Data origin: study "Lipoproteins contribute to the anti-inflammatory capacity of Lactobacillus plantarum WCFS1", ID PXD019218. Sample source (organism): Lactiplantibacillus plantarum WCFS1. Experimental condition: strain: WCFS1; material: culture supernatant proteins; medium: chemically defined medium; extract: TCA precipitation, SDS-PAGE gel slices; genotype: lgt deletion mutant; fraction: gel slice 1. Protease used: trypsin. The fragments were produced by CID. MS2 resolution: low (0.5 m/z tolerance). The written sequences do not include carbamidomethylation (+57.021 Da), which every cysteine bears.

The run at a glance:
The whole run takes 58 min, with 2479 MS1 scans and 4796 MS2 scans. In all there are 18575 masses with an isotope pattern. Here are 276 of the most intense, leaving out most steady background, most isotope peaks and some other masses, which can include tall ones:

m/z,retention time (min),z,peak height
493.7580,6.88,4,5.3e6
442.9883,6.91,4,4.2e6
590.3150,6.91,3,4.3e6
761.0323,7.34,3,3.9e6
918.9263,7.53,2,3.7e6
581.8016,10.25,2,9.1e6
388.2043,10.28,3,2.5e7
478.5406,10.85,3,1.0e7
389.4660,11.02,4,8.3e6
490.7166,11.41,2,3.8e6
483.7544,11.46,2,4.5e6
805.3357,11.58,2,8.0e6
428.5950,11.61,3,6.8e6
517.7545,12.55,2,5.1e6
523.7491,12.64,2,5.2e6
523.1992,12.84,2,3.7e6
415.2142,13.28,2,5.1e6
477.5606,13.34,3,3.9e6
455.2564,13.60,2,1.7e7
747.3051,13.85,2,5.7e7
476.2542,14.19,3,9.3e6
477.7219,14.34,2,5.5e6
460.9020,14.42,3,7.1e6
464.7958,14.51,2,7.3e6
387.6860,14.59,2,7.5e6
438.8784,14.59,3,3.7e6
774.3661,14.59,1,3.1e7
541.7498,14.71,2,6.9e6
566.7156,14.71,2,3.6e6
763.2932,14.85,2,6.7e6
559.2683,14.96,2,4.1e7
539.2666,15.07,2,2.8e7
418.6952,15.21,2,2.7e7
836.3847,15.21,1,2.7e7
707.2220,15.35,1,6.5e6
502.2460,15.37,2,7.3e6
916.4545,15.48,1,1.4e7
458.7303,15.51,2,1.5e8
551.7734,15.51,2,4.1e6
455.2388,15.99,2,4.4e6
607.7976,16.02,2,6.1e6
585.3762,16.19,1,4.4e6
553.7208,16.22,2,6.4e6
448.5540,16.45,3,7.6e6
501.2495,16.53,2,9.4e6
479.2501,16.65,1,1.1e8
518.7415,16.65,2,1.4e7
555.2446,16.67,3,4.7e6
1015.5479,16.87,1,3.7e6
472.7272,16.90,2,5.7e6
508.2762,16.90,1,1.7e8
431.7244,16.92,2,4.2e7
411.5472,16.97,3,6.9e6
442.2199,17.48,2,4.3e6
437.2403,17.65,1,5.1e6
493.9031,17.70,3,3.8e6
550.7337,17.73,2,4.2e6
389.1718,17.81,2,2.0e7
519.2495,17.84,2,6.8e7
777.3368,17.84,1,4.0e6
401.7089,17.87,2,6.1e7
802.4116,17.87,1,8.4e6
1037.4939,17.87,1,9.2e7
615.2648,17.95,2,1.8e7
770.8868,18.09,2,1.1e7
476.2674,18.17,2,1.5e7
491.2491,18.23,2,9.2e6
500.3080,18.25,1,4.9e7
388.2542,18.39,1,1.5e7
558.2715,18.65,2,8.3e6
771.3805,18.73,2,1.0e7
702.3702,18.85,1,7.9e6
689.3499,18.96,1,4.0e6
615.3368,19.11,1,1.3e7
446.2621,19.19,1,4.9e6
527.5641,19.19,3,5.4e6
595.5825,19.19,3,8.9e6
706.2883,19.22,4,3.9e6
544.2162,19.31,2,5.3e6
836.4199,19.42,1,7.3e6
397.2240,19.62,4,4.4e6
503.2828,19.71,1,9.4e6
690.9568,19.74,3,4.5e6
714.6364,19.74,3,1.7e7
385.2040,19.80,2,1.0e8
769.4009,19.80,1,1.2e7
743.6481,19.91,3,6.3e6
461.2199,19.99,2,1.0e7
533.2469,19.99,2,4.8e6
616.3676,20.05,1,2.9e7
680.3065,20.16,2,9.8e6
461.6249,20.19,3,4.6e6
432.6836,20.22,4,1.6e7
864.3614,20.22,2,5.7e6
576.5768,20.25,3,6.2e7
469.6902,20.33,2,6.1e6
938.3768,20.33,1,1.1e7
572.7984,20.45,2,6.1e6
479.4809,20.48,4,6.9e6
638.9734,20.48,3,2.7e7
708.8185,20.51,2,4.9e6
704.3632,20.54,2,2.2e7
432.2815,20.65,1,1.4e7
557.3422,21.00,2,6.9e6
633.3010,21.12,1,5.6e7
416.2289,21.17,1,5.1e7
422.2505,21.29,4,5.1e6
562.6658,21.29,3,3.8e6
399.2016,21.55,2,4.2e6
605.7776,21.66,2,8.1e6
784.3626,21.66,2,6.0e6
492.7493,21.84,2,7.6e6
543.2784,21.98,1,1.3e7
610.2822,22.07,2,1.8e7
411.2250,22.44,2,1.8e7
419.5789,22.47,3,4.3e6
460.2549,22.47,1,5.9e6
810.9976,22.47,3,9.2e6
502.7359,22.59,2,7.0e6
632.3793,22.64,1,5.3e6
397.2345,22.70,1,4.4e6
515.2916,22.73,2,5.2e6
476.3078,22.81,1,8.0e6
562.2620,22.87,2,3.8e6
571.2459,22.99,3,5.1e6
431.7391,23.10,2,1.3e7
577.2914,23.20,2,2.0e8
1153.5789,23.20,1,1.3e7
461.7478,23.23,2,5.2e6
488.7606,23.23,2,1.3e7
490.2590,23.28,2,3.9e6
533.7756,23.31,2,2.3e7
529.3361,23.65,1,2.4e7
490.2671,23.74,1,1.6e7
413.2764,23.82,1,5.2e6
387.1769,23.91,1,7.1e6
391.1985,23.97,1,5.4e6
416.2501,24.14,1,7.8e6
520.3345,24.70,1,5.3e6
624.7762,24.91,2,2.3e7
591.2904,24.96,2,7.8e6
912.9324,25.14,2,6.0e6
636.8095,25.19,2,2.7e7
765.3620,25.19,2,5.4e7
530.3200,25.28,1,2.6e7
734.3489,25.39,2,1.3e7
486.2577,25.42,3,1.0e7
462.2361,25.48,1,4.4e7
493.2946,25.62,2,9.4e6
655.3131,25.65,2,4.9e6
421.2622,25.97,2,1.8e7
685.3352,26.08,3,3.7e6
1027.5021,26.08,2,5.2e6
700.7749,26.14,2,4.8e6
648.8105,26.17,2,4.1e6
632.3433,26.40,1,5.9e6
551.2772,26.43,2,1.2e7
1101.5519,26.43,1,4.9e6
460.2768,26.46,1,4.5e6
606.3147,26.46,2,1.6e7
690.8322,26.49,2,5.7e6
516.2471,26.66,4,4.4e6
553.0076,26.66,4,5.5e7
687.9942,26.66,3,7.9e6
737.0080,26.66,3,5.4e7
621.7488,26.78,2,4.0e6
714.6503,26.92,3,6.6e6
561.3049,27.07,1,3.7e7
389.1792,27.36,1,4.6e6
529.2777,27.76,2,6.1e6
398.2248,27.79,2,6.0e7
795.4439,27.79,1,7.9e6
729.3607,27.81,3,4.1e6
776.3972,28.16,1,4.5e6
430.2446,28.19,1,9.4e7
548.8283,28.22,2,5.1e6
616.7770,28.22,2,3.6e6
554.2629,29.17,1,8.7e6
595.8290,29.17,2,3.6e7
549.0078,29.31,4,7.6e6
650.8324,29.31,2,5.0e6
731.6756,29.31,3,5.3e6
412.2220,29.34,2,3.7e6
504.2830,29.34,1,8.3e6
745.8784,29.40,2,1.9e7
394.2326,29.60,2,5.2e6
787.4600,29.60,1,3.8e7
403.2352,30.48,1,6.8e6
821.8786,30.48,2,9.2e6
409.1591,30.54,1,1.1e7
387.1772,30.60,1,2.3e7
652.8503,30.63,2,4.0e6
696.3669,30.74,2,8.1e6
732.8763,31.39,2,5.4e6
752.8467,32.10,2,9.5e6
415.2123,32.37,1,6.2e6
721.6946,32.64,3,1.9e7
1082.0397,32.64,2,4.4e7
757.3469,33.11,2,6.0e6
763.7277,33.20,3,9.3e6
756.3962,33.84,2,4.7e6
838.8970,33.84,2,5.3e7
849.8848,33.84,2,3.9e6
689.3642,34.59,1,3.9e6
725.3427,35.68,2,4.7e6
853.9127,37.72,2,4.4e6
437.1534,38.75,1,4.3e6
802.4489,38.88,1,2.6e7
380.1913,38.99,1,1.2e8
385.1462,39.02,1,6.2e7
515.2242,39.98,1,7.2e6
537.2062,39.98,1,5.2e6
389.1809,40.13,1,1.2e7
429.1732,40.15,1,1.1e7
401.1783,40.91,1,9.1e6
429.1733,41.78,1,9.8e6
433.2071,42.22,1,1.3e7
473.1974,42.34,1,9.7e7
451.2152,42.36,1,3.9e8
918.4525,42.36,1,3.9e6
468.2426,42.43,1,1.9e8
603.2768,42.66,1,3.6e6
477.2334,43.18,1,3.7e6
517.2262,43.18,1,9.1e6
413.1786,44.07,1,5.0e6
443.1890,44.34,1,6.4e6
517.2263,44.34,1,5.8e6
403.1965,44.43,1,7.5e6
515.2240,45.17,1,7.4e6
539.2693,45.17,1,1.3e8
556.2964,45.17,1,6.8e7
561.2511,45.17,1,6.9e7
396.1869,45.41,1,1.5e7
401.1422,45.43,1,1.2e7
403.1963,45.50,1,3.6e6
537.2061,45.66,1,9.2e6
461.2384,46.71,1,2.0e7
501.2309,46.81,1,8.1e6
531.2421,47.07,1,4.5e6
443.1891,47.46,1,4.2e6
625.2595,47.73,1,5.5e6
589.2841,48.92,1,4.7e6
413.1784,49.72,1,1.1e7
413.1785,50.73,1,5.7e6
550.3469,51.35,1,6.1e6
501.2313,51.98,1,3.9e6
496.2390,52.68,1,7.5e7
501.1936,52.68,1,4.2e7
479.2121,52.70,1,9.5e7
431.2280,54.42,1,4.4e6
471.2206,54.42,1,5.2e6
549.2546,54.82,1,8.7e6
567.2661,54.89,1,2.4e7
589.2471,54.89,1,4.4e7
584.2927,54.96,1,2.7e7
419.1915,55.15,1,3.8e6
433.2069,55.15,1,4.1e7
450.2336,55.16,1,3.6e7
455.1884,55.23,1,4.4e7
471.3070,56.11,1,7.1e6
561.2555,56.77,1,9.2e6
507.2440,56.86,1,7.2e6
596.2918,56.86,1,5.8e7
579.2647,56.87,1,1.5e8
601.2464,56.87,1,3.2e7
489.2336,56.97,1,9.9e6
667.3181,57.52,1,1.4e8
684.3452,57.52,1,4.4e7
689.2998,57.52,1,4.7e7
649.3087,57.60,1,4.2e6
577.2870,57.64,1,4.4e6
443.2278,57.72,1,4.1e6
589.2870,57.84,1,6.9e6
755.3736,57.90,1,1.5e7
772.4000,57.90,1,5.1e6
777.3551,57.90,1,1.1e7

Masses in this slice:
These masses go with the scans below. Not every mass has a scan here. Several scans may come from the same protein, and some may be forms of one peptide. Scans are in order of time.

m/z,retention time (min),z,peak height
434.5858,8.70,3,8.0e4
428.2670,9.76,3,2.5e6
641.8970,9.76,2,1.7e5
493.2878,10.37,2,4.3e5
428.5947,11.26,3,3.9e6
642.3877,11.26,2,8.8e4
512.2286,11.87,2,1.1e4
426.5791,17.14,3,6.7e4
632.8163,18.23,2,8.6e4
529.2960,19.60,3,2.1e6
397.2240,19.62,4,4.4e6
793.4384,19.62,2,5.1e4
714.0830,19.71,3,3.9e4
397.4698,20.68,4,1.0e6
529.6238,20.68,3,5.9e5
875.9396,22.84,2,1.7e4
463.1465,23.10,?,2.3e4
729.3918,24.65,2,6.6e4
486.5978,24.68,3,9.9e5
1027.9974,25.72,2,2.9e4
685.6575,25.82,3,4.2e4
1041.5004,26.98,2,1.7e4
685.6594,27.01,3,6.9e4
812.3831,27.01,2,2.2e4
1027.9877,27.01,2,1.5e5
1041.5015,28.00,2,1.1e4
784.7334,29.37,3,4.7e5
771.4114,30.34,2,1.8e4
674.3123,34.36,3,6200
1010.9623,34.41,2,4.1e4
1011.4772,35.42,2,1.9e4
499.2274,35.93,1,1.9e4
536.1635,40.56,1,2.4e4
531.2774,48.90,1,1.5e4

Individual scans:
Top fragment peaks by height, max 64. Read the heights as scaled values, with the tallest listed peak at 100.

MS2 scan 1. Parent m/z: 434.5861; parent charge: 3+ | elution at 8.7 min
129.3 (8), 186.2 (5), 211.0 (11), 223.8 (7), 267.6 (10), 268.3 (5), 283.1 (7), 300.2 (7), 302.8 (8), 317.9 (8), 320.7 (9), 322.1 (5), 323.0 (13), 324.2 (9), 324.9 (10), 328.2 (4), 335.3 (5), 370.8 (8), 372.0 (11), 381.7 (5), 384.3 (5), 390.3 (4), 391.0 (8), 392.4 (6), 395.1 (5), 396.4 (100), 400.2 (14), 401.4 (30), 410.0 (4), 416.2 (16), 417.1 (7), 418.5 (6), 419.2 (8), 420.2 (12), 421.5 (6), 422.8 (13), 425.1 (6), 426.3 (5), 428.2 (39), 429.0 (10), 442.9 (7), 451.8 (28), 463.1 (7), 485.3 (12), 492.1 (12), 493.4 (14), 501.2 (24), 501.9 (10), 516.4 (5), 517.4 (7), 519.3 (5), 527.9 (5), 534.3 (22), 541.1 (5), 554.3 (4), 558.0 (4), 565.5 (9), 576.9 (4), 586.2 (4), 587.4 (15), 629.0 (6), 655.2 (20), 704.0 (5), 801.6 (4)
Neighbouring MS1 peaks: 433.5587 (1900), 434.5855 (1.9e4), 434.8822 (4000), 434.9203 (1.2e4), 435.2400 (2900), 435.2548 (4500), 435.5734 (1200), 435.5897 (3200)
ID: N[+0.9840]GKVTPGIAKSTK (strong)
Fragment assignments:
- y5²⁺, 267.6
- b3-H2O, 283.1
- b7²⁺, 328.2
- y3, 335.3
- y12³⁺, 396.4
- b4, 400.2
- y8²⁺, 401.4
- b9²⁺, 420.2
- y9²⁺, 451.8
- b5 or y10²⁺, 501.2
- b11²⁺, 527.9
- y5, 534.3
- y11²⁺, 565.5
- b7, 655.2
- y8, 801.6

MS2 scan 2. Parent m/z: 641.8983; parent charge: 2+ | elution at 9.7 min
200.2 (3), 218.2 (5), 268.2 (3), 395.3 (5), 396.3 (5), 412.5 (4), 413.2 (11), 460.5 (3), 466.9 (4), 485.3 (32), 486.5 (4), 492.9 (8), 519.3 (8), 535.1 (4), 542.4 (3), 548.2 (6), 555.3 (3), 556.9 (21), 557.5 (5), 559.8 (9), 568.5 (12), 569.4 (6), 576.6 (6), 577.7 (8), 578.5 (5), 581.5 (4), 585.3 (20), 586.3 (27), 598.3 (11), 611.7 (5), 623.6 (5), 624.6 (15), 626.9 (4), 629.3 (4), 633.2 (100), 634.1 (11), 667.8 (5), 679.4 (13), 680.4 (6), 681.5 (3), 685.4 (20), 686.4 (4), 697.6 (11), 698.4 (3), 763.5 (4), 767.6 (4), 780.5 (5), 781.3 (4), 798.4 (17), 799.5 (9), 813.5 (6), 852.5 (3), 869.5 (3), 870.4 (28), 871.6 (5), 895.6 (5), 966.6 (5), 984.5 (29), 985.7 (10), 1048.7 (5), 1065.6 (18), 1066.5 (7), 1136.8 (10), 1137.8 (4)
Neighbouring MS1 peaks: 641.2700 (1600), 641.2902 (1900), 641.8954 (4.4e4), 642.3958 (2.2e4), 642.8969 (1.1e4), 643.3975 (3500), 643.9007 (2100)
ID: LGKNGKVTPGIAK (very strong)
Fragment assignments:
- y2-H2O, 200.2
- y2, 218.2
- b4-H2O, 395.3
- b4-NH3, 396.3
- b4, 413.2
- y5, 485.3
- y5 13C, 486.5
- y10²⁺, 492.9
- y11²⁺, 556.9
- y12²⁺, 585.3
- y6, 586.3
- b6, 598.3
- precursor-H2O²⁺, 633.2
- b7-H2O, 679.4
- y7, 685.4
- y7 13C, 686.4
- b8-H2O, 780.5
- b8, 798.4
- b8 13C, 799.5
- y8, 813.5
- y9-H2O, 852.5
- y9, 870.4
- y9 13C, 871.6
- b9, 895.6
- y10-H2O, 966.6
- y10, 984.5
- y10 13C, 985.7
- b11-NH3, 1048.7
- b11, 1065.6
- b11 13C, 1066.5
- b12, 1136.8
- b12 13C, 1137.8

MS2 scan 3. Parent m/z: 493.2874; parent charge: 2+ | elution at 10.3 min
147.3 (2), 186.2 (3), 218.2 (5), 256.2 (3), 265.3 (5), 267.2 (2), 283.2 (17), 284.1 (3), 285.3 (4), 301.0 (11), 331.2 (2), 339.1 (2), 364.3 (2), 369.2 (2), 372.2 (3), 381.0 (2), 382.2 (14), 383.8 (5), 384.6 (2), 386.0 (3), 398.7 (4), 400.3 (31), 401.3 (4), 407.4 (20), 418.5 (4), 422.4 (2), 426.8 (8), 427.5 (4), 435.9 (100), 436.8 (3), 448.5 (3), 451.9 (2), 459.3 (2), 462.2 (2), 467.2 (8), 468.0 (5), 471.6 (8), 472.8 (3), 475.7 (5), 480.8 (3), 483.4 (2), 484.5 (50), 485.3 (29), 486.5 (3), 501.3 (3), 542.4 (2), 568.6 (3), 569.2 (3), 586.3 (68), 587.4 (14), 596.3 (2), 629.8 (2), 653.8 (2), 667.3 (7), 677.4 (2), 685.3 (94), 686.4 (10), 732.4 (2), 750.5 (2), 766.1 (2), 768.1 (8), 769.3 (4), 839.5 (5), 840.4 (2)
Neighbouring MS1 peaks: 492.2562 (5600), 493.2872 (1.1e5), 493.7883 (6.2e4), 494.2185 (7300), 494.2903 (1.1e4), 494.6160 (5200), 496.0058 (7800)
Compared with scan 1, this peptide measures about 316.18 Da lighter. Shared peaks include scan 1's b4. Moved by the same mass, divided by the ion's charge: that scan's y5 to 218.2 (y2 here), y11²⁺ to 407.4 (y8²⁺ here).
ID: N[+0.9840]GKVTPGIAK (very strong)
Fragment assignments:
- y2, 218.2
- b3-H2O, 283.2
- b3, 301.0
- y3, 331.2
- a4, 372.2
- b4-H2O, 382.2
- b4, 400.3
- b4 13C, 401.3
- y8²⁺, 407.4
- y9²⁺, 435.9
- precursor-H2O²⁺, 484.5
- b5, 501.3
- y6, 586.3
- y6 13C, 587.4
- y7-H2O, 667.3
- y7, 685.3
- y7 13C, 686.4
- b8-H2O, 750.5
- b9, 839.5
- b9 13C, 840.4

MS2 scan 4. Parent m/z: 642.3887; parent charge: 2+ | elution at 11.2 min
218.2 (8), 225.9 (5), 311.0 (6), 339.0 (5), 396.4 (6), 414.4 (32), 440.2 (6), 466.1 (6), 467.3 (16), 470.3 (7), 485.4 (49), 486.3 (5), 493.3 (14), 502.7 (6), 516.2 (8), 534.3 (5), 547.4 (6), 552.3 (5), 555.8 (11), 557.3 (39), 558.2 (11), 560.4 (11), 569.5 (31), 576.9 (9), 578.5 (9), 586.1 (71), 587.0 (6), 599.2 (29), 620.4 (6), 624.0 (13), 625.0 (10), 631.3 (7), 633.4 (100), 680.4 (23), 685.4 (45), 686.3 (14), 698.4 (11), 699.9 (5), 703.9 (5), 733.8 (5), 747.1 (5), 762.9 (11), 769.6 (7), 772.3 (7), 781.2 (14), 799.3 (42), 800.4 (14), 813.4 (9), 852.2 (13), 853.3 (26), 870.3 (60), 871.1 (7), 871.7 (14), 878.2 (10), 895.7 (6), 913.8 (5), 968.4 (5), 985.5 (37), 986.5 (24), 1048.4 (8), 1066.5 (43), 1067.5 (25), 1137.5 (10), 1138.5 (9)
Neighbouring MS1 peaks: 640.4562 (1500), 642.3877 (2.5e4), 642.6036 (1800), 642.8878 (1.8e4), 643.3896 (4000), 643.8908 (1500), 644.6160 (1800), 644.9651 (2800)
Relative to scan 2, this peptide measures about 0.98 Da heavier. The peaks in common include scan 2's y2, y5, y6, y7, y8, y9, y10²⁺ and y11²⁺.
ID: LGKN[+0.9840]GKVTPGIAK (very strong)
Fragment assignments:
- y2, 218.2
- b4, 414.4
- y5, 485.4
- y5 13C, 486.3
- y10²⁺, 493.3
- y11²⁺, 557.3
- b12²⁺, 569.5
- y12-H2O²⁺, 576.9
- y6, 586.1
- y6 13C, 587.0
- b6, 599.2
- precursor-H2O²⁺, 633.4
- b7-H2O, 680.4
- y7, 685.4
- y7 13C, 686.3
- b7, 698.4
- b8-H2O, 781.2
- b8, 799.3
- b8 13C, 800.4
- y8, 813.4
- y9-NH3, 853.3
- y9, 870.3
- y10-NH3, 968.4
- y10, 985.5
- y10 13C, 986.5
- b11-H2O, 1048.4
- b11, 1066.5
- b11 13C, 1067.5
- b12, 1137.5

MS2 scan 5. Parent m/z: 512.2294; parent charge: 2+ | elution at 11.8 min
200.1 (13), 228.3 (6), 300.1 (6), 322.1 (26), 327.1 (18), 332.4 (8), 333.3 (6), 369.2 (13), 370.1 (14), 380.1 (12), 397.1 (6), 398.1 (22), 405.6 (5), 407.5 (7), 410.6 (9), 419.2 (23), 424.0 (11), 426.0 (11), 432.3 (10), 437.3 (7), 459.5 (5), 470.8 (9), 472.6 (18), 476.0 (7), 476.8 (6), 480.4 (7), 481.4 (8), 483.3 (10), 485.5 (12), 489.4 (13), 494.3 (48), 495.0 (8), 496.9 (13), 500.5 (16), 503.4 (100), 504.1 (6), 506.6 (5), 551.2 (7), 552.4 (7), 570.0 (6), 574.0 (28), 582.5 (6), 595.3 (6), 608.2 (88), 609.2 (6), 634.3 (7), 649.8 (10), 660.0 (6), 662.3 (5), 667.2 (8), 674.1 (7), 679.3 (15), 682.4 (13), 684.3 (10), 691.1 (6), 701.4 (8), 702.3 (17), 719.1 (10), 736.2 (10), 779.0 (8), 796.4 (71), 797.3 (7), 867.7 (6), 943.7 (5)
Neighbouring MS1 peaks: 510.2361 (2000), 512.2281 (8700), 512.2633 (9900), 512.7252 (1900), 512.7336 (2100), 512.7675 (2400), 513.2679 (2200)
ID: EGTGAGNDFR (very strong)
Fragment assignments:
- y2, 322.1
- b4-H2O, 327.1
- b5-H2O, 398.1
- y3-H2O or y8²⁺, 419.2
- y3, 437.3
- precursor-H2O²⁺, 503.4
- y4, 551.2
- y5, 608.2
- y5 13C, 609.2
- y6-NH3, 662.3
- y6, 679.3
- b8-H2O, 684.3
- b8, 702.3
- y7, 736.2

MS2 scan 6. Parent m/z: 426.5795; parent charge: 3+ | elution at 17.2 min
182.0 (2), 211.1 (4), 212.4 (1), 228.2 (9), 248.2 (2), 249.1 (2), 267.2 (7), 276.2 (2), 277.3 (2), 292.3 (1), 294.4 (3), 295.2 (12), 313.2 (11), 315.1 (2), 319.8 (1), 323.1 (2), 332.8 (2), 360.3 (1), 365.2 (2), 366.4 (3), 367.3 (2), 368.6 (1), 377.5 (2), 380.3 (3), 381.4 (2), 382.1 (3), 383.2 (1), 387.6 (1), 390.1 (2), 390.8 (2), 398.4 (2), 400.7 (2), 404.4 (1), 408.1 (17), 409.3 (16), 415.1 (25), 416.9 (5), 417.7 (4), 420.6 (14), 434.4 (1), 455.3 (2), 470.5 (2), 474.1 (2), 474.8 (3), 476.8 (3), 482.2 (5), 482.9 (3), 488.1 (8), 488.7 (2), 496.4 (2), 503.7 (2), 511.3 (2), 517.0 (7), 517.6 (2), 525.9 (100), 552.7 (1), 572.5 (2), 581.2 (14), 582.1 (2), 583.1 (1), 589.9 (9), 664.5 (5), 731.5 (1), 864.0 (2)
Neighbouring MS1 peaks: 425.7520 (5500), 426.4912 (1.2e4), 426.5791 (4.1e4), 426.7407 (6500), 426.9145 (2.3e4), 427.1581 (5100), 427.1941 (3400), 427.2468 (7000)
ID: VQSVTVPYKTR (very strong)
Fragment assignments:
- b2-NH3, 211.1
- b2, 228.2
- y6²⁺, 382.1
- precursor-H2O³⁺, 420.6
- y9²⁺, 525.9
- y10-H2O²⁺ or y10-NH3²⁺, 581.2
- y10²⁺, 589.9
- y5, 664.5

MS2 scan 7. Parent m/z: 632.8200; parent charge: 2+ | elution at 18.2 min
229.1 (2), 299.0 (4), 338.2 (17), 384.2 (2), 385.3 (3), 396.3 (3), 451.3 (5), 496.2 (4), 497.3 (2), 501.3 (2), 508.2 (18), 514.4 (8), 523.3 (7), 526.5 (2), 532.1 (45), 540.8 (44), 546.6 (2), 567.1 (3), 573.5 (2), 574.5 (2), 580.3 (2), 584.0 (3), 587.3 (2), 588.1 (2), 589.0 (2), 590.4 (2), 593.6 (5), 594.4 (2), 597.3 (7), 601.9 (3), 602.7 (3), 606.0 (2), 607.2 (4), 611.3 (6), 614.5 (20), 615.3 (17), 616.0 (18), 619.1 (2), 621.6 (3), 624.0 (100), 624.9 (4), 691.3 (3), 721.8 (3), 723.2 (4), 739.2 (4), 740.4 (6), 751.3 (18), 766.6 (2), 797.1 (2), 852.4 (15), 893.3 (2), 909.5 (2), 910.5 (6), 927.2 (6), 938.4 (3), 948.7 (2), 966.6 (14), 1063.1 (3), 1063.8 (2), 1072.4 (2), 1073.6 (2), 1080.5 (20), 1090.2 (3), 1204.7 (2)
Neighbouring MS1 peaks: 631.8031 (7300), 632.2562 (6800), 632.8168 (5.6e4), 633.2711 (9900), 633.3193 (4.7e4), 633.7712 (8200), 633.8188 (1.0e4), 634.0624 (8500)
ID: ALNNTNEGLYR (very strong)
Fragment assignments:
- b3, 299.0
- y2, 338.2
- a4, 385.3
- b4-NH3, 396.3
- y3, 451.3
- b5-H2O, 496.2
- y4, 508.2
- b5, 514.4
- y9-H2O²⁺, 532.1
- y9²⁺, 540.8
- y10²⁺, 597.3
- b6-NH3, 611.3
- precursor-H2O²⁺, 624.0
- b7-H2O, 739.2
- b7-NH3, 740.4
- y6, 751.3
- y7, 852.4
- b9-H2O, 909.5
- b9-NH3, 910.5
- y8, 966.6
- b10-H2O, 1072.4
- y9, 1080.5

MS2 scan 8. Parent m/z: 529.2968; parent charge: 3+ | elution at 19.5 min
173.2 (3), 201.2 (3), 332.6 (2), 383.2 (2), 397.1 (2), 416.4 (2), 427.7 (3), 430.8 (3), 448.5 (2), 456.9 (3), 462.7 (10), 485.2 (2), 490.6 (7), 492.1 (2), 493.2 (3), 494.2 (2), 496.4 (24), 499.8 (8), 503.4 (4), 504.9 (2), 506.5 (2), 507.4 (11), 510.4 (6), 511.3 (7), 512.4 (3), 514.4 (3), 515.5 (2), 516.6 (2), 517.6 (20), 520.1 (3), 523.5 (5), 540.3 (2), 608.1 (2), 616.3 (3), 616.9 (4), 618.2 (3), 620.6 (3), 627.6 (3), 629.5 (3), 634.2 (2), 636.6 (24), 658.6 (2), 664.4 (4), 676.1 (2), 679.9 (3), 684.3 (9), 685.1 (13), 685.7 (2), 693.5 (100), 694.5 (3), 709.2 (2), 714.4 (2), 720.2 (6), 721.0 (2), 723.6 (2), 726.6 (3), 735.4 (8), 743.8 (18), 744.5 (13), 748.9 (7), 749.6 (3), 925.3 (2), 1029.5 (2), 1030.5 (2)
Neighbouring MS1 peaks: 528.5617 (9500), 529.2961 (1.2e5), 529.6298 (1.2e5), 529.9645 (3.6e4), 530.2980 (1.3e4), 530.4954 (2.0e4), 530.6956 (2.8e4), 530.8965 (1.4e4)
ID: VTNGGKTYTFTLRK (very strong)
Fragment assignments:
- a2, 173.2
- b2, 201.2
- y3, 416.4
- y12³⁺, 462.7
- y13³⁺, 496.4
- y4, 517.6
- y11²⁺, 636.6
- y5, 664.4
- y12-H2O²⁺, 684.3
- y12²⁺, 693.5
- y13²⁺, 743.8
- y8, 1029.5

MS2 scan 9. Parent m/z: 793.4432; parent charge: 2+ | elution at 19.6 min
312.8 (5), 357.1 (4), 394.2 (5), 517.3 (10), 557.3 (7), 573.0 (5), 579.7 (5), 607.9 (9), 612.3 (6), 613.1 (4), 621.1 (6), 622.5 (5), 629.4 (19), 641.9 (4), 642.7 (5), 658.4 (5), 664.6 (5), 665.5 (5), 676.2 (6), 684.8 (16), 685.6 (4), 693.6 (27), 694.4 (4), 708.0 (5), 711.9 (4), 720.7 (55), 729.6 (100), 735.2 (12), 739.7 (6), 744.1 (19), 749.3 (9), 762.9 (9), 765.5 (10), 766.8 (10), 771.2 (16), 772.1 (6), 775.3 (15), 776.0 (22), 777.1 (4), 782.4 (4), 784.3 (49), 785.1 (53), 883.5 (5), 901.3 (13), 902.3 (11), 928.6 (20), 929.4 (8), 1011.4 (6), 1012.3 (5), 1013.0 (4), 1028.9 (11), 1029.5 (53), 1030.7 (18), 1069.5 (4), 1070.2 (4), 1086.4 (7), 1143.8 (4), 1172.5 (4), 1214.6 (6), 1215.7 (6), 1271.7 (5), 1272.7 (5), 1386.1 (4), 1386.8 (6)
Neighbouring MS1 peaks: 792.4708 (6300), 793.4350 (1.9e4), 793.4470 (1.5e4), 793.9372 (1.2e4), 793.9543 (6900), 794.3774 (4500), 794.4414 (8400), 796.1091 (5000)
The same neutral mass as scan 8, in a different charge state and at about the same time. Recurring here: scan 8's y4, y5, y8, y12²⁺ and y13²⁺.
ID: VTNGGKTYTFTLRK (very strong)
Fragment assignments:
- y4, 517.3
- b6, 557.3
- y10²⁺, 607.9
- b7, 658.4
- y5, 664.6
- y12²⁺, 693.6
- b13²⁺, 720.7
- y13²⁺, 744.1
- y6, 765.5
- precursor-H2O²⁺, 784.3
- y7, 928.6
- y7 13C, 929.4
- y8, 1029.5
- y8 13C, 1030.7
- b10, 1069.5
- y10, 1214.6
- y11, 1271.7
- y11 13C, 1272.7

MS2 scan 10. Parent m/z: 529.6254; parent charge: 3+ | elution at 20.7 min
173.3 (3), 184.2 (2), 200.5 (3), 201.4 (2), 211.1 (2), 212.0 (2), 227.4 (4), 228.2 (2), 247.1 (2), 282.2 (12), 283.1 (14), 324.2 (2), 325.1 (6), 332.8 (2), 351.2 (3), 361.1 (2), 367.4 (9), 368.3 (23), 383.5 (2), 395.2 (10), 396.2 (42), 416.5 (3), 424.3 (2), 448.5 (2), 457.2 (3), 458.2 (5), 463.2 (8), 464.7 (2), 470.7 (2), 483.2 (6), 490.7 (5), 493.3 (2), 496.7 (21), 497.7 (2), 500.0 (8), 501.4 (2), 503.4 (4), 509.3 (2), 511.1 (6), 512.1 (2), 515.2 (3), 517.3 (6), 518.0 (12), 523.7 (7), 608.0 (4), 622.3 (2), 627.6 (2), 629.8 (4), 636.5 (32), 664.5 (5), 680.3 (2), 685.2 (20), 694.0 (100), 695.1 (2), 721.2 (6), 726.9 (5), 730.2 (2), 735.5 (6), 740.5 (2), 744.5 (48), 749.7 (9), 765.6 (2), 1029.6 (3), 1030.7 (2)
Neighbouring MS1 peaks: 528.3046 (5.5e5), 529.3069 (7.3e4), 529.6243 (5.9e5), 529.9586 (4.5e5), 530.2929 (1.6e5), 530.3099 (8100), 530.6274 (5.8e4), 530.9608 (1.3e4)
Compared with scan 9, this peptide measures about 0.98 Da heavier. The peaks in common include that scan's y4, y5, y6, y8, y10²⁺, y12²⁺ and y13²⁺.
ID: VTN[+0.9840]GGKTYTFTLRK (very strong)
Fragment assignments:
- y12³⁺, 463.2
- y13³⁺, 496.7
- y8²⁺, 515.2
- y4, 517.3
- y10²⁺, 608.0
- y11²⁺, 636.5
- y5, 664.5
- y12-H2O²⁺ or y12-NH3²⁺, 685.2
- y12²⁺, 694.0
- y13²⁺, 744.5
- y6, 765.6
- y8, 1029.6
- y8 13C, 1030.7

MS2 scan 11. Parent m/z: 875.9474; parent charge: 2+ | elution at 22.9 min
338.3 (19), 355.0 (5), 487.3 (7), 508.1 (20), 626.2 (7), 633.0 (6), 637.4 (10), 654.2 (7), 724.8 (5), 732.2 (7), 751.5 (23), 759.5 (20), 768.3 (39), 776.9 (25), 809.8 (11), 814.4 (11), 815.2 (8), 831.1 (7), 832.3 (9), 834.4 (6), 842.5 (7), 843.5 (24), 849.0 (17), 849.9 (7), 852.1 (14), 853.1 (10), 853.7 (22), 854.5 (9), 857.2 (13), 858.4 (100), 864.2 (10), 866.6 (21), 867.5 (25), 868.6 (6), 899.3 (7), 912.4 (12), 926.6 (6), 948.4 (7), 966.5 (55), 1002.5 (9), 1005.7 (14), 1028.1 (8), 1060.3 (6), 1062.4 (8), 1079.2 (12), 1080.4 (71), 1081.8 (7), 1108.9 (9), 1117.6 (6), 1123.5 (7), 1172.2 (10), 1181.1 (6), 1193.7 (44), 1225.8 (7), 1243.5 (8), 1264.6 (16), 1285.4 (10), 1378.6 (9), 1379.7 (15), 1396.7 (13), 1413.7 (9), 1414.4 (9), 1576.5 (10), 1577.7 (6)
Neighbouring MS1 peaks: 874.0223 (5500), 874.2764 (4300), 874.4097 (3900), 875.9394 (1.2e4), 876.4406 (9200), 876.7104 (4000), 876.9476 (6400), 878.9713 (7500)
Compared with scan 7, this peptide measures about 486.25 Da heavier. The peaks in common include that scan's y2, y4, y6, y8 and y9.
ID: VVSSNALNNTNEGLYR (very strong)
Fragment assignments:
- y2, 338.3
- b4-H2O, 355.0
- b5, 487.3
- y4, 508.1
- y11²⁺, 633.0
- y5, 637.4
- b7-NH3, 654.2
- y6, 751.5
- b8-NH3 or y14-H2O²⁺, 768.3
- y14²⁺, 776.9
- y7-H2O, 834.4
- b9, 899.3
- y8-H2O, 948.4
- y8, 966.5
- y9-H2O, 1062.4
- y9, 1080.4
- y10, 1193.7
- b12, 1243.5
- y11, 1264.6
- y12, 1378.6
- b14-NH3, 1396.7
- b14, 1413.7

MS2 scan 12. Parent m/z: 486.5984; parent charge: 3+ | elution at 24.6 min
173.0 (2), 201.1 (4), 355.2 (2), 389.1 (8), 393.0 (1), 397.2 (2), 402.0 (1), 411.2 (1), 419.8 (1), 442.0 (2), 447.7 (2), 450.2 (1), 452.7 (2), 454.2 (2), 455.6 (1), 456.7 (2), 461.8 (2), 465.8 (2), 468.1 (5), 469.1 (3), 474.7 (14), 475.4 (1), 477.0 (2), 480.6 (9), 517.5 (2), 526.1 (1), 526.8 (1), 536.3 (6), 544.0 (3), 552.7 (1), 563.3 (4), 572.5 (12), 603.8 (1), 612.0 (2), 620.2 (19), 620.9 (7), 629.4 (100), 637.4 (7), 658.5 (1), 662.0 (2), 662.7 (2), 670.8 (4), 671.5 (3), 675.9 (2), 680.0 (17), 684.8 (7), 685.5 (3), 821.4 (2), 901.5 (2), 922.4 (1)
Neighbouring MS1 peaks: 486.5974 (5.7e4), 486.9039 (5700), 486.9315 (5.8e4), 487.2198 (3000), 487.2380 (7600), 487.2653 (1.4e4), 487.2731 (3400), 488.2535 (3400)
Relative to scan 8, the neutral mass is about 128.10 Da lighter. Recurring here: scan 8's b2. Moved by the same mass, divided by the ion's charge: that scan's y4 to 389.1 (y3 here), y5 to 536.3 (y4 here), y11²⁺ to 572.5 (y10²⁺ here), y12²⁺ to 629.4 (y11²⁺ here), y13²⁺ to 680.0 (y12²⁺ here).
ID: VTNGGKTYTFTLR (very strong)
Fragment assignments:
- a2, 173.0
- b2, 201.1
- y3, 389.1
- b9-H2O²⁺, 452.7
- precursor-H2O³⁺, 480.6
- y4, 536.3
- y9²⁺, 544.0
- y10-H2O²⁺, 563.3
- y10²⁺, 572.5
- y5-NH3 or y11-H2O²⁺, 620.2
- y11²⁺, 629.4
- y5, 637.4
- y12²⁺, 680.0

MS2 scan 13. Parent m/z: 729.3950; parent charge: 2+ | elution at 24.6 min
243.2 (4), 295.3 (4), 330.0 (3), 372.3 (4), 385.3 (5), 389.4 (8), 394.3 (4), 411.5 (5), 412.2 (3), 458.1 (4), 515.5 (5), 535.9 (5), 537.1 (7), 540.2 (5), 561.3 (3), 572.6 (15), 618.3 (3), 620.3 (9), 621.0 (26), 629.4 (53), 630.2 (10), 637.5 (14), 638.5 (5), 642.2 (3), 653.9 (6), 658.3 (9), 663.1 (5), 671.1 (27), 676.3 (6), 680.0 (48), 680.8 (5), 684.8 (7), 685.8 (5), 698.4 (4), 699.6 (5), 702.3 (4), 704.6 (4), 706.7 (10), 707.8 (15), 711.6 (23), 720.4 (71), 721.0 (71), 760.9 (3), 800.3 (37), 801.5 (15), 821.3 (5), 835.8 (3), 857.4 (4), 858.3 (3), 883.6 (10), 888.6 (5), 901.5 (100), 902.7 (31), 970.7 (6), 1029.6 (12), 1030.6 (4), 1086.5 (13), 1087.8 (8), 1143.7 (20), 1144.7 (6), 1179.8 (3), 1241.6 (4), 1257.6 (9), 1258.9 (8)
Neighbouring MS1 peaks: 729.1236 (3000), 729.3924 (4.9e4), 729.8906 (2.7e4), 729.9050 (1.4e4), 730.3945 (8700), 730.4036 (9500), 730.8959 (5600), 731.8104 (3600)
Same neutral mass as scan 12, at another charge and at about the same time. Shared peaks include scan 12's y3, y5, y10²⁺, y11²⁺ and y12²⁺.
ID: VTNGGKTYTFTLR (very strong)
Fragment assignments:
- y3, 389.4
- y8²⁺, 515.5
- b6-NH3, 540.2
- y10²⁺, 572.6
- y5-NH3 or y11-H2O²⁺, 620.3
- y11²⁺, 629.4
- y5, 637.5
- y5 13C, 638.5
- b7, 658.3
- y12-H2O²⁺, 671.1
- y12²⁺, 680.0
- precursor-H2O²⁺, 720.4
- y6, 800.3
- b8, 821.3
- y7-H2O, 883.6
- y7, 901.5
- y7 13C, 902.7
- y8, 1029.6
- y8 13C, 1030.6
- y9, 1086.5
- y10, 1143.7
- y10 13C, 1144.7
- y11, 1257.6

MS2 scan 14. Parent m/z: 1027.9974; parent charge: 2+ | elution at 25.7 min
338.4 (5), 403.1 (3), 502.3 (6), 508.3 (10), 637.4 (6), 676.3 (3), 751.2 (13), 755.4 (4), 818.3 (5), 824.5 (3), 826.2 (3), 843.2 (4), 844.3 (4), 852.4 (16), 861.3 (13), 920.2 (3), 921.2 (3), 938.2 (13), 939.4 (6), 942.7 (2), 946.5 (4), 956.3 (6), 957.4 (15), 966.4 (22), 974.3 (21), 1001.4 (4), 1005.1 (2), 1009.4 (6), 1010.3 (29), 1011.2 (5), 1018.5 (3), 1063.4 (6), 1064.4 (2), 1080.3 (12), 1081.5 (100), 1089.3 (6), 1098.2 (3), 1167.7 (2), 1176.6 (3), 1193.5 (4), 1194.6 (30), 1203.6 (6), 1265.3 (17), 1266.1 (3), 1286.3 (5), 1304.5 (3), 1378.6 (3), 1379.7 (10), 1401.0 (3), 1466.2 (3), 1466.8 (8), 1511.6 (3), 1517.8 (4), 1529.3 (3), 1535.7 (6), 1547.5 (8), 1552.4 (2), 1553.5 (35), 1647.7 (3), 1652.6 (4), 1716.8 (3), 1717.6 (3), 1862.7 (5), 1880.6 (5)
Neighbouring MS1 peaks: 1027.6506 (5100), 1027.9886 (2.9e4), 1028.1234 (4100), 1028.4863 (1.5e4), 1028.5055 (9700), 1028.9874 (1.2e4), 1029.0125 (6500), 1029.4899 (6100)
Against scan 11, this peptide measures about 304.10 Da heavier. Recurring here: scan 11's y2, y4, y5, y6 and y8. Shifted by that mass: scan 11's b9 to 1203.6 (b12 here), b12 to 1547.5 (b15 here).
ID: STDVVSSNALN[+0.9840]NTNEGLYR (strong)
Fragment assignments:
- y2, 338.4
- b4, 403.1
- b5, 502.3
- y4, 508.3
- y5, 637.4
- b7, 676.3
- y6, 751.2
- b9-H2O, 843.2
- y7, 852.4
- b9, 861.3
- a10, 946.5
- b10-H2O, 956.3
- b10-NH3, 957.4
- y8, 966.4
- b10, 974.3
- y9-H2O, 1063.4
- y9, 1081.5
- b11, 1089.3
- y10-H2O, 1176.6
- y10, 1194.6
- b12, 1203.6
- y11, 1265.3
- b13, 1304.5
- y12, 1379.7
- y13, 1466.8
- y14-H2O, 1535.7
- b15, 1547.5
- y14, 1553.5
- b18-H2O, 1862.7

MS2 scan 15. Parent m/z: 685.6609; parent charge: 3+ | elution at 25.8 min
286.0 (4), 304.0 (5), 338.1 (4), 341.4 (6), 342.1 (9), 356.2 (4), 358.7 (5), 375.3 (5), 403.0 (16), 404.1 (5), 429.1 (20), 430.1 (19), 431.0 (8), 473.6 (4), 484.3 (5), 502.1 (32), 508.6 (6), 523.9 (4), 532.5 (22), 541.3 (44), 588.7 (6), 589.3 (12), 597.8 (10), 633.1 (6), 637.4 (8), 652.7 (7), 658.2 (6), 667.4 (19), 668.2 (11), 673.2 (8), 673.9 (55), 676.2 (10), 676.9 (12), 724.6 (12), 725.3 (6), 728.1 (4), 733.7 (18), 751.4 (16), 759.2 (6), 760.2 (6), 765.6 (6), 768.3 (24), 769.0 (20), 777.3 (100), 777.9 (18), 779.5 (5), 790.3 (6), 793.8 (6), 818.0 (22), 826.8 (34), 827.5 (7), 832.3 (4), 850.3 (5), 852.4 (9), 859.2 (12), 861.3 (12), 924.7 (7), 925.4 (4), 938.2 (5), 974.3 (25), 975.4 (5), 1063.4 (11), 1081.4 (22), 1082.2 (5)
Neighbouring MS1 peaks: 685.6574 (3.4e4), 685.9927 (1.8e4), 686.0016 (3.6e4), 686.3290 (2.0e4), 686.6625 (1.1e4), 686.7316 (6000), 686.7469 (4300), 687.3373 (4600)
The same neutral mass as scan 14, at another charge and at about the same time. The peaks in common include scan 14's b7, b9, b10, y2, y5, y6, y7 and y9.
ID: STDVVSSNALN[+0.9840]NTNEGLYR (moderate); else STDVVSSNALNN[+0.9840]TNEGLYR (very weak)
The doubt is over which residue is modified.
Fragment assignments (top candidate):
- b3-H2O, 286.0
- b3, 304.0
- y2, 338.1
- b4, 403.0
- b4 13C, 404.1
- b5, 502.1
- y9²⁺, 541.3
- y10²⁺, 597.8
- y11²⁺, 633.1
- y5, 637.4
- b13²⁺, 652.7
- b7-H2O, 658.2
- b7, 676.2
- y13²⁺, 733.7
- y6, 751.4
- y14-H2O²⁺, 768.3
- y14²⁺, 777.3
- b8, 790.3
- y15-H2O²⁺, 818.0
- y15²⁺, 826.8
- y7, 852.4
- b17²⁺, 859.2
- b9, 861.3
- b10, 974.3
- b10 13C, 975.4
- y9, 1081.4
- y9 13C, 1082.2

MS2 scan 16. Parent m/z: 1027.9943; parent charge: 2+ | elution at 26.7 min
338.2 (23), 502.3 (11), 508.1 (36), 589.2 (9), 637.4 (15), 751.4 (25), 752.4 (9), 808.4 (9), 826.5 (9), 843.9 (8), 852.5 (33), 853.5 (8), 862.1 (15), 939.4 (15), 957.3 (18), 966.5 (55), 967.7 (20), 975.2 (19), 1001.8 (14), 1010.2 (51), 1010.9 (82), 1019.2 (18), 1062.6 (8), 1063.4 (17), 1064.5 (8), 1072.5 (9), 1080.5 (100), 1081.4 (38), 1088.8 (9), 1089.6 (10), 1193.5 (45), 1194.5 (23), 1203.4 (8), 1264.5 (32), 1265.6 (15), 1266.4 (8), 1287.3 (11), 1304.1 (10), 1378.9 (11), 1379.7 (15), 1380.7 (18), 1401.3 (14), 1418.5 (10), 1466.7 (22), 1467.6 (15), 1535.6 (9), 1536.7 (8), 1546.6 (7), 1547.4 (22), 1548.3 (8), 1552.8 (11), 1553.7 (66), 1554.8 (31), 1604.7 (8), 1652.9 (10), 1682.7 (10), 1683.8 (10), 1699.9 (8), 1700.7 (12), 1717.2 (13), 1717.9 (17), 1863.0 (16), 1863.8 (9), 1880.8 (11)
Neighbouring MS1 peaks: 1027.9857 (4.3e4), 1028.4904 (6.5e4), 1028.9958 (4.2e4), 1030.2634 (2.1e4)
The same precursor as scan 14. A modification may sit on another residue here, which would move the fragments between the two sites. The peaks in common include scan 14's y4, y5, y6, y7, y8, y12, y13 and y14.
ID: STDVVSSN[+0.9840]ALNNTNEGLYR (strong)
Fragment assignments:
- y2, 338.2
- b5, 502.3
- y4, 508.1
- b6, 589.2
- y5, 637.4
- y6, 751.4
- y6 13C, 752.4
- y7, 852.5
- y7 13C, 853.5
- b9, 862.1
- b10-H2O, 957.3
- y8, 966.5
- y8 13C, 967.7
- b10, 975.2
- precursor-H2O²⁺, 1019.2
- y9-H2O, 1062.6
- y9-NH3, 1063.4
- y9-NH3 13C, 1064.5
- b11-NH3, 1072.5
- y9, 1080.5
- y9 13C, 1081.4
- b11, 1089.6
- y10, 1193.5
- y10 13C, 1194.5
- b12, 1203.4
- y11, 1264.5
- y11 13C, 1265.6
- y12, 1379.7
- b14, 1418.5
- y13, 1466.7
- y13 13C, 1467.6
- y14-H2O, 1535.6
- y14-H2O 13C, 1536.7
- y14, 1553.7
- y14 13C, 1554.8
- b16, 1604.7
- y15, 1652.9
- b17-H2O, 1699.9
- b17-NH3, 1700.7
- b17, 1717.9
- b18, 1880.8

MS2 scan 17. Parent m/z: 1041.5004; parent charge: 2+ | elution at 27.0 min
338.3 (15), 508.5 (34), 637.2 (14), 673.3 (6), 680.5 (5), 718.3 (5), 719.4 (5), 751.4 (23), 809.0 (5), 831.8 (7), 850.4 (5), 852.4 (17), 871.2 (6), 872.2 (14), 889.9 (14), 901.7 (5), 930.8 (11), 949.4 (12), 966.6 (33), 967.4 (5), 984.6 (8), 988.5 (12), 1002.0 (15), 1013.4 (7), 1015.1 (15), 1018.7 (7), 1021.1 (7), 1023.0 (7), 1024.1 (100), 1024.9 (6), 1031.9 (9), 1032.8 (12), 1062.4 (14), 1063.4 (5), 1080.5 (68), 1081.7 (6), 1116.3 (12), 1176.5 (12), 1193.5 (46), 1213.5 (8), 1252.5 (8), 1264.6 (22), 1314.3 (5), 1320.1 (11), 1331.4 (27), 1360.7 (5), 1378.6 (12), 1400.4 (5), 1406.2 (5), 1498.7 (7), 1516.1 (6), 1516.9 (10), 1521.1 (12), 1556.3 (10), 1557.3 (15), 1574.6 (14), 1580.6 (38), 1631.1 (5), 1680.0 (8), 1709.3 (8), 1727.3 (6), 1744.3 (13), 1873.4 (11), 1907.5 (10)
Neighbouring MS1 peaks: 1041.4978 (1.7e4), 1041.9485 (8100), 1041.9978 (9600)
ID: STDVVSS[+27.9949]NALNNTNEGLYR (weak); else STDVVS[+27.9949]SNALNNTNEGLYR (weak)
The doubt is over which residue is modified.
Fragment assignments (top candidate):
- y2, 338.3
- y4, 508.5
- y5, 637.2
- y6, 751.4
- y7, 852.4
- b9-H2O, 871.2
- b9-NH3, 872.2
- y16²⁺, 889.9
- y8-NH3, 949.4
- y8, 966.6
- y8 13C, 967.4
- b10-H2O, 984.6
- y9-H2O, 1062.4
- y9, 1080.5
- y9 13C, 1081.7
- b11, 1116.3
- y10-NH3, 1176.5
- y10, 1193.5
- b12-NH3, 1213.5
- y11, 1264.6
- b13-NH3, 1314.3
- b13, 1331.4
- y12-H2O, 1360.7
- y12, 1378.6
- b15, 1574.6
- y14, 1580.6

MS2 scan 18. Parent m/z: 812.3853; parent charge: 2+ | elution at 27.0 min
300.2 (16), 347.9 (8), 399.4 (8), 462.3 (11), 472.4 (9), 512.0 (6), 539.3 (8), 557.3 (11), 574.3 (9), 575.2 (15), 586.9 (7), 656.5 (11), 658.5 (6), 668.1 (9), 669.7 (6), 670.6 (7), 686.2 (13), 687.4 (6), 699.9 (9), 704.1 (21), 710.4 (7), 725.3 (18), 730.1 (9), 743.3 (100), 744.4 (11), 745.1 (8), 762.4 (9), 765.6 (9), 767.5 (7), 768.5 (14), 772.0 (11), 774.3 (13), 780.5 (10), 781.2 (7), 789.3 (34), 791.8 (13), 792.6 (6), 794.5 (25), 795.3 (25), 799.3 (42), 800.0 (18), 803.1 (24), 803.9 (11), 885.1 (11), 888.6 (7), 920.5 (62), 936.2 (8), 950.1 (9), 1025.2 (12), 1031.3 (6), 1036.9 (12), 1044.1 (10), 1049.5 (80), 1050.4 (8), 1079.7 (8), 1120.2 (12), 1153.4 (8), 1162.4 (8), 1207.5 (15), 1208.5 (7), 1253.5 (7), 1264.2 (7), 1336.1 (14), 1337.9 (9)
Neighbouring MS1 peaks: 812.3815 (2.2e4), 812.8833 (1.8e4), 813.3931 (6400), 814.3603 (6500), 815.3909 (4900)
ID: WTESAELPTM[+15.9949]DISK (very strong)
Fragment assignments:
- y4, 462.3
- b5-H2O, 557.3
- b5, 575.2
- b6-H2O, 686.2
- b6-H2O 13C, 687.4
- b6, 704.1
- a7 or y7-H2O, 789.3
- b7-H2O, 799.3
- precursor-H2O²⁺, 803.1
- y8, 920.5
- y9-H2O, 1031.3
- y9, 1049.5
- y9 13C, 1050.4
- y10, 1120.2
- b10, 1162.4
- y11, 1207.5
- y11 13C, 1208.5

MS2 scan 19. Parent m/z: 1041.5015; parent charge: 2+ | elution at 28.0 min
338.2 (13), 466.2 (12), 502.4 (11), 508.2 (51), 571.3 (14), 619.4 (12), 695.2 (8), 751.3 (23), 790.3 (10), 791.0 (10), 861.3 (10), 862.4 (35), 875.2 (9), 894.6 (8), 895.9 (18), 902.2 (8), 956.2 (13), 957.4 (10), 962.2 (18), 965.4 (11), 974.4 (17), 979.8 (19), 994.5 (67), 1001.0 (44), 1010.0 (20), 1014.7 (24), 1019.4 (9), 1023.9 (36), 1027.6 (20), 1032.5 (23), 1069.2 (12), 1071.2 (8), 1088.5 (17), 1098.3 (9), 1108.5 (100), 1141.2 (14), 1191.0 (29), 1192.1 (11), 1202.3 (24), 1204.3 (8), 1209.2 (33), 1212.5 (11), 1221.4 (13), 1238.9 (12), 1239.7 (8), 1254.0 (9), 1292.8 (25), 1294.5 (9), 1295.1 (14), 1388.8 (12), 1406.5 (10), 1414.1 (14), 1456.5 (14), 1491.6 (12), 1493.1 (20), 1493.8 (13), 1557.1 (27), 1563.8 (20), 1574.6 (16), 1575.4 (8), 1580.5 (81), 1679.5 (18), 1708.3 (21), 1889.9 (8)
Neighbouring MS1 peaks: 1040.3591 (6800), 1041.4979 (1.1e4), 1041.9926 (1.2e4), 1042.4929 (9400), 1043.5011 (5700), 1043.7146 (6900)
Compared with scan 14, the neutral mass is about 27.01 Da heavier. The peaks in common include that scan's b9, b10, y2, y4 and y6. Shifted by that mass: that scan's b15 to 1574.6, y9 to 1108.5, y10 to 1221.4, y11 to 1292.8, y12 to 1406.5.
ID: STDVVSSNALNNT[+27.9949]NEGLYR (strong)
Fragment assignments:
- y2, 338.2
- y4, 508.2
- b6-H2O, 571.3
- y6, 751.3
- b8, 790.3
- y14²⁺, 791.0
- b9, 861.3
- y7-H2O, 862.4
- b10, 974.4
- y8, 994.5
- precursor-H2O²⁺, 1032.5
- b11, 1088.5
- y9, 1108.5
- b12, 1202.3
- y10-NH3, 1204.3
- y10, 1221.4
- y11, 1292.8
- y12, 1406.5
- y13, 1493.8
- b15, 1574.6
- y14, 1580.5
- y15, 1679.5

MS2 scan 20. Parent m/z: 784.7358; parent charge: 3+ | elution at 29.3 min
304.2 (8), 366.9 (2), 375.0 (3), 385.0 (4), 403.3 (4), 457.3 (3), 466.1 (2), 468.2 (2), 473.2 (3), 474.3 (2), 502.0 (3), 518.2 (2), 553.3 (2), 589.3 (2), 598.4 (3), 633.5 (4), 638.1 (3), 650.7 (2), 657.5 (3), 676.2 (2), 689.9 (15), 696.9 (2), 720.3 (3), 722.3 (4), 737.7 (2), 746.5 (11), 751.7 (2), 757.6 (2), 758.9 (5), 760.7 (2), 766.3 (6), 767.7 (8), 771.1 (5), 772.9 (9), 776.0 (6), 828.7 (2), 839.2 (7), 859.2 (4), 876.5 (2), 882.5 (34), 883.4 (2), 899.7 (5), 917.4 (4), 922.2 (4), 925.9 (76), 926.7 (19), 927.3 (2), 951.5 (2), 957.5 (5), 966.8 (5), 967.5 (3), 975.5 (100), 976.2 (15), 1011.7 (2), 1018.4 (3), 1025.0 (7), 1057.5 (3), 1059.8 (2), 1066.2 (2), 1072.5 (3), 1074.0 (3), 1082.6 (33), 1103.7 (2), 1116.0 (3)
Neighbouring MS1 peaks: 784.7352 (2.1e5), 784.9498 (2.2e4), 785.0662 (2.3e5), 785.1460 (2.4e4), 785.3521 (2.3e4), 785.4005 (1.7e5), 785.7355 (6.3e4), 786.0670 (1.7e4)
ID: STDVVSSNALNNTNEGLYRLGK (very strong)
Fragment assignments:
- b3, 304.2
- b4, 403.3
- y4, 473.2
- b6, 589.3
- y12²⁺, 689.9
- y13²⁺, 746.5
- y14-H2O²⁺, 772.9
- y15²⁺, 839.2
- y16²⁺, 882.5
- y17²⁺, 925.9
- b10-NH3, 957.5
- y18²⁺, 975.5
- y19²⁺, 1025.0
- y20²⁺, 1082.6

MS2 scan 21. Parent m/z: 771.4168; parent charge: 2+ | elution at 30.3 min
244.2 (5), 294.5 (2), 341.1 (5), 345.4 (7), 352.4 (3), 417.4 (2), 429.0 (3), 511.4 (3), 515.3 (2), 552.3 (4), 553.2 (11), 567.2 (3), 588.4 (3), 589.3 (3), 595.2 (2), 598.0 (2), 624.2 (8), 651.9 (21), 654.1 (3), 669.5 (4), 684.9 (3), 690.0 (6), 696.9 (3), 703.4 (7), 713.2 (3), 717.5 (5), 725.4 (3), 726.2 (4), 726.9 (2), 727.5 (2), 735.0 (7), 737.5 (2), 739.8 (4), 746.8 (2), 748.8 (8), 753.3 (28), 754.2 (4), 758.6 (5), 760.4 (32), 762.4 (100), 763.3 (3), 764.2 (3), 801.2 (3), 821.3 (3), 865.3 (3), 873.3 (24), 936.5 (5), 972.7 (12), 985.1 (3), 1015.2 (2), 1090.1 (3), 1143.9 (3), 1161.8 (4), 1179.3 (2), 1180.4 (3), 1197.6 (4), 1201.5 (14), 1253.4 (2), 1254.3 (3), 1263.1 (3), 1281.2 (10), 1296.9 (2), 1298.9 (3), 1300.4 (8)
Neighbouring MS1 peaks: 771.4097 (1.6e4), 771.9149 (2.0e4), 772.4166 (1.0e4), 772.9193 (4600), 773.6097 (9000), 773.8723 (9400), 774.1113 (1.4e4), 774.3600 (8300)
ID: QLVNDVLGDGSVTPK (very strong)
Fragment assignments:
- y2, 244.2
- b3, 341.1
- y3, 345.4
- b5-H2O, 552.3
- b5-NH3, 553.2
- y6, 588.4
- b6, 669.5
- y7, 703.4
- y8, 760.4
- precursor-H2O²⁺, 762.4
- b8-H2O, 821.3
- y9, 873.3
- b9-H2O, 936.5
- y10, 972.7
- b12, 1197.6
- y12, 1201.5

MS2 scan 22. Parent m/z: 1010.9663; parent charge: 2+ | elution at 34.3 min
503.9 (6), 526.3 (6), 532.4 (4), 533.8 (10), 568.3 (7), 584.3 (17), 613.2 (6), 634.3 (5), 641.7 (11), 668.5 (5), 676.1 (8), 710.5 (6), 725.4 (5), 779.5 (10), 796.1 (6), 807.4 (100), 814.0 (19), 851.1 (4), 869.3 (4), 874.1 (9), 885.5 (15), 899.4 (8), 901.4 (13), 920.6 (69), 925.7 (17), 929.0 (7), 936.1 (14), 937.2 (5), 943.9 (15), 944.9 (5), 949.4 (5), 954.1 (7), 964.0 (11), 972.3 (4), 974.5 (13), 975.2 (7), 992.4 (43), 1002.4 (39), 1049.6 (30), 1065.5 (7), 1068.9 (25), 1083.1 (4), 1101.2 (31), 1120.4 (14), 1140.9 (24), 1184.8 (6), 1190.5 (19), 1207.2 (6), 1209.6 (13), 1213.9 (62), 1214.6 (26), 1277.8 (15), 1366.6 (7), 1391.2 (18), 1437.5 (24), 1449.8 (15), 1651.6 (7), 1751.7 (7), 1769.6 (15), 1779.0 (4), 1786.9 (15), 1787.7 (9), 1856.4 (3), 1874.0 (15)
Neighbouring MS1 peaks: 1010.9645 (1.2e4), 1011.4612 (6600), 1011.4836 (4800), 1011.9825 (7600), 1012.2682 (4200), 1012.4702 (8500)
Relative to scan 18, this peptide measures about 397.16 Da heavier. Shared peaks include scan 18's y8, y9 and y10. Moved by the same mass: scan 18's b5 to 972.3 (b9 here), b6 to 1101.2 (b10 here).
ID: [-17.0265]-QTANWTESAELPTM[+15.9949]DISK (very strong)
Fragment assignments:
- b5, 584.3
- b7-H2O, 796.1
- y7, 807.4
- b7, 814.0
- y15²⁺, 869.3
- b8, 901.4
- y8, 920.6
- b9, 972.3
- precursor-H2O²⁺, 1002.4
- y9, 1049.6
- b10, 1101.2
- y10, 1120.4
- y11-NH3, 1190.5
- b11, 1214.6
- y13, 1437.5
- b16-H2O, 1769.6
- b16, 1787.7

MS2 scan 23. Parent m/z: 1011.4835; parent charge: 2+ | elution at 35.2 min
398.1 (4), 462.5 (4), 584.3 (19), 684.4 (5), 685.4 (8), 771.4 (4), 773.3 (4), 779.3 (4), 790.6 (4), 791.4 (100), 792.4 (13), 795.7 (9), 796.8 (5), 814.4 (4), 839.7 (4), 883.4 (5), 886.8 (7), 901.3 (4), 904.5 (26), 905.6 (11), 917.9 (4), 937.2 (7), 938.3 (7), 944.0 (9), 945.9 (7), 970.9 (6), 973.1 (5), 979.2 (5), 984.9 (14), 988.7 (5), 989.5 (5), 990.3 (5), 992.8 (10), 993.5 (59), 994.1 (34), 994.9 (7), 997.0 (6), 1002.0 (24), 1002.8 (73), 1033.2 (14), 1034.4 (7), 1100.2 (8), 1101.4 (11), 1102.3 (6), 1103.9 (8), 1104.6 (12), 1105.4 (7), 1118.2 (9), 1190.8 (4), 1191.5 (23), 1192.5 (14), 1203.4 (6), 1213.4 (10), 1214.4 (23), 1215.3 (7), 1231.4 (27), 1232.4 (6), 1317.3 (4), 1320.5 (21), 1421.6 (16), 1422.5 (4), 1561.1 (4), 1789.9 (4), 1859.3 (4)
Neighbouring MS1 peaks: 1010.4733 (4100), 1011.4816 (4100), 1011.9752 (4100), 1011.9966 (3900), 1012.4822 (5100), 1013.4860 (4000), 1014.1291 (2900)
ID: QTANWTESAELPTMDISK (strong)
Fragment assignments:
- b4-NH3, 398.1
- b5-NH3, 584.3
- b6-NH3, 685.4
- y7-H2O, 773.3
- y7, 791.4
- y7 13C, 792.4
- b7-NH3, 814.4
- b8-NH3, 901.3
- y8, 904.5
- y8 13C, 905.6
- precursor-H2O²⁺, 1002.8
- y9, 1033.2
- y9 13C, 1034.4
- b10-NH3, 1101.4
- b10-NH3 13C, 1102.3
- y10, 1104.6
- y10 13C, 1105.4
- b10, 1118.2
- y11, 1191.5
- y11 13C, 1192.5
- a11, 1203.4
- b11-H2O, 1213.4
- b11-NH3, 1214.4
- b11-NH3 13C, 1215.3
- b11, 1231.4
- b11 13C, 1232.4
- y12, 1320.5
- y13, 1421.6
- y13 13C, 1422.5

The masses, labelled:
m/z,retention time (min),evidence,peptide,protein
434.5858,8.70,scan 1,N[+0.9840]GKVTPGIAKSTK,oppA
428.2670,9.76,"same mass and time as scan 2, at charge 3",LGKNGKVTPGIAK,oppA
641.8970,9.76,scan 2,LGKNGKVTPGIAK,oppA
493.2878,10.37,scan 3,N[+0.9840]GKVTPGIAK,oppA
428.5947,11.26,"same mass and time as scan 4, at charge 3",LGKN[+0.9840]GKVTPGIAK,oppA
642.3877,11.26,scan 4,LGKN[+0.9840]GKVTPGIAK,oppA
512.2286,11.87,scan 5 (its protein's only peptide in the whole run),EGTGAGNDFR,pgi (rests on one peptide)
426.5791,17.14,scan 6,VQSVTVPYKTR,"ABC transporter, substrate binding protein (F9UT08)"
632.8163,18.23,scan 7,ALNNTNEGLYR,oppA
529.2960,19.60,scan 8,VTNGGKTYTFTLRK,oppA
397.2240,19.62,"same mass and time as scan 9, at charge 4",VTNGGKTYTFTLRK,oppA
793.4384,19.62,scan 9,VTNGGKTYTFTLRK,oppA
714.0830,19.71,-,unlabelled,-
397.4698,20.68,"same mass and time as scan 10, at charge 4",VTN[+0.9840]GGKTYTFTLRK,oppA
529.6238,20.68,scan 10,VTN[+0.9840]GGKTYTFTLRK,oppA
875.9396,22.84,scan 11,VVSSNALNNTNEGLYR,oppA
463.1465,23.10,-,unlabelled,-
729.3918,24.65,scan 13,VTNGGKTYTFTLR,oppA
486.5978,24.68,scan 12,VTNGGKTYTFTLR,oppA
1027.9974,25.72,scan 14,STDVVSSNALN[+0.9840]NTNEGLYR,oppA
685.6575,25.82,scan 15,STDVVSSNALN[+0.9840]NTNEGLYR (site uncertain),oppA
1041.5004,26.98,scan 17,STDVVSS[+27.9949]NALNNTNEGLYR (site uncertain),oppA
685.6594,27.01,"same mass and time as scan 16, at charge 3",STDVVSSN[+0.9840]ALNNTNEGLYR,oppA
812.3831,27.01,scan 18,WTESAELPTM[+15.9949]DISK,oppA
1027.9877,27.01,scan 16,STDVVSSN[+0.9840]ALNNTNEGLYR,oppA
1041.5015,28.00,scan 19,STDVVSSNALNNT[+27.9949]NEGLYR,oppA
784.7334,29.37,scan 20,STDVVSSNALNNTNEGLYRLGK,oppA
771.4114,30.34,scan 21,QLVNDVLGDGSVTPK,"ABC transporter, substrate binding protein (F9UT08)"
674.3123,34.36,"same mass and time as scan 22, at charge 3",[-17.0265]-QTANWTESAELPTM[+15.9949]DISK,oppA
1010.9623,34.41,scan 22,[-17.0265]-QTANWTESAELPTM[+15.9949]DISK,oppA
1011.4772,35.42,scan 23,QTANWTESAELPTMDISK,oppA
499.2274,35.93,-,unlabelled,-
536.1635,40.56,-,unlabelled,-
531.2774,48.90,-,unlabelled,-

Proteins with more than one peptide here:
- Scans 1, 2, 3, 4, 7, 8, 9, 10, 11, 12, 13, 14, 15, 16, 17, 18, 19, 20, 22 and 23: 11 peptides of Oligopeptide ABC transporter, substrate binding protein (oppA, F9UN51). These scans cover residues 34-100 of its 547 residues.
- Scans 6 and 21: 2 peptides of ABC transporter, substrate binding protein (lp_0201, F9UT08). These scans cover residues 331-345 and 427-437 of its 553 residues.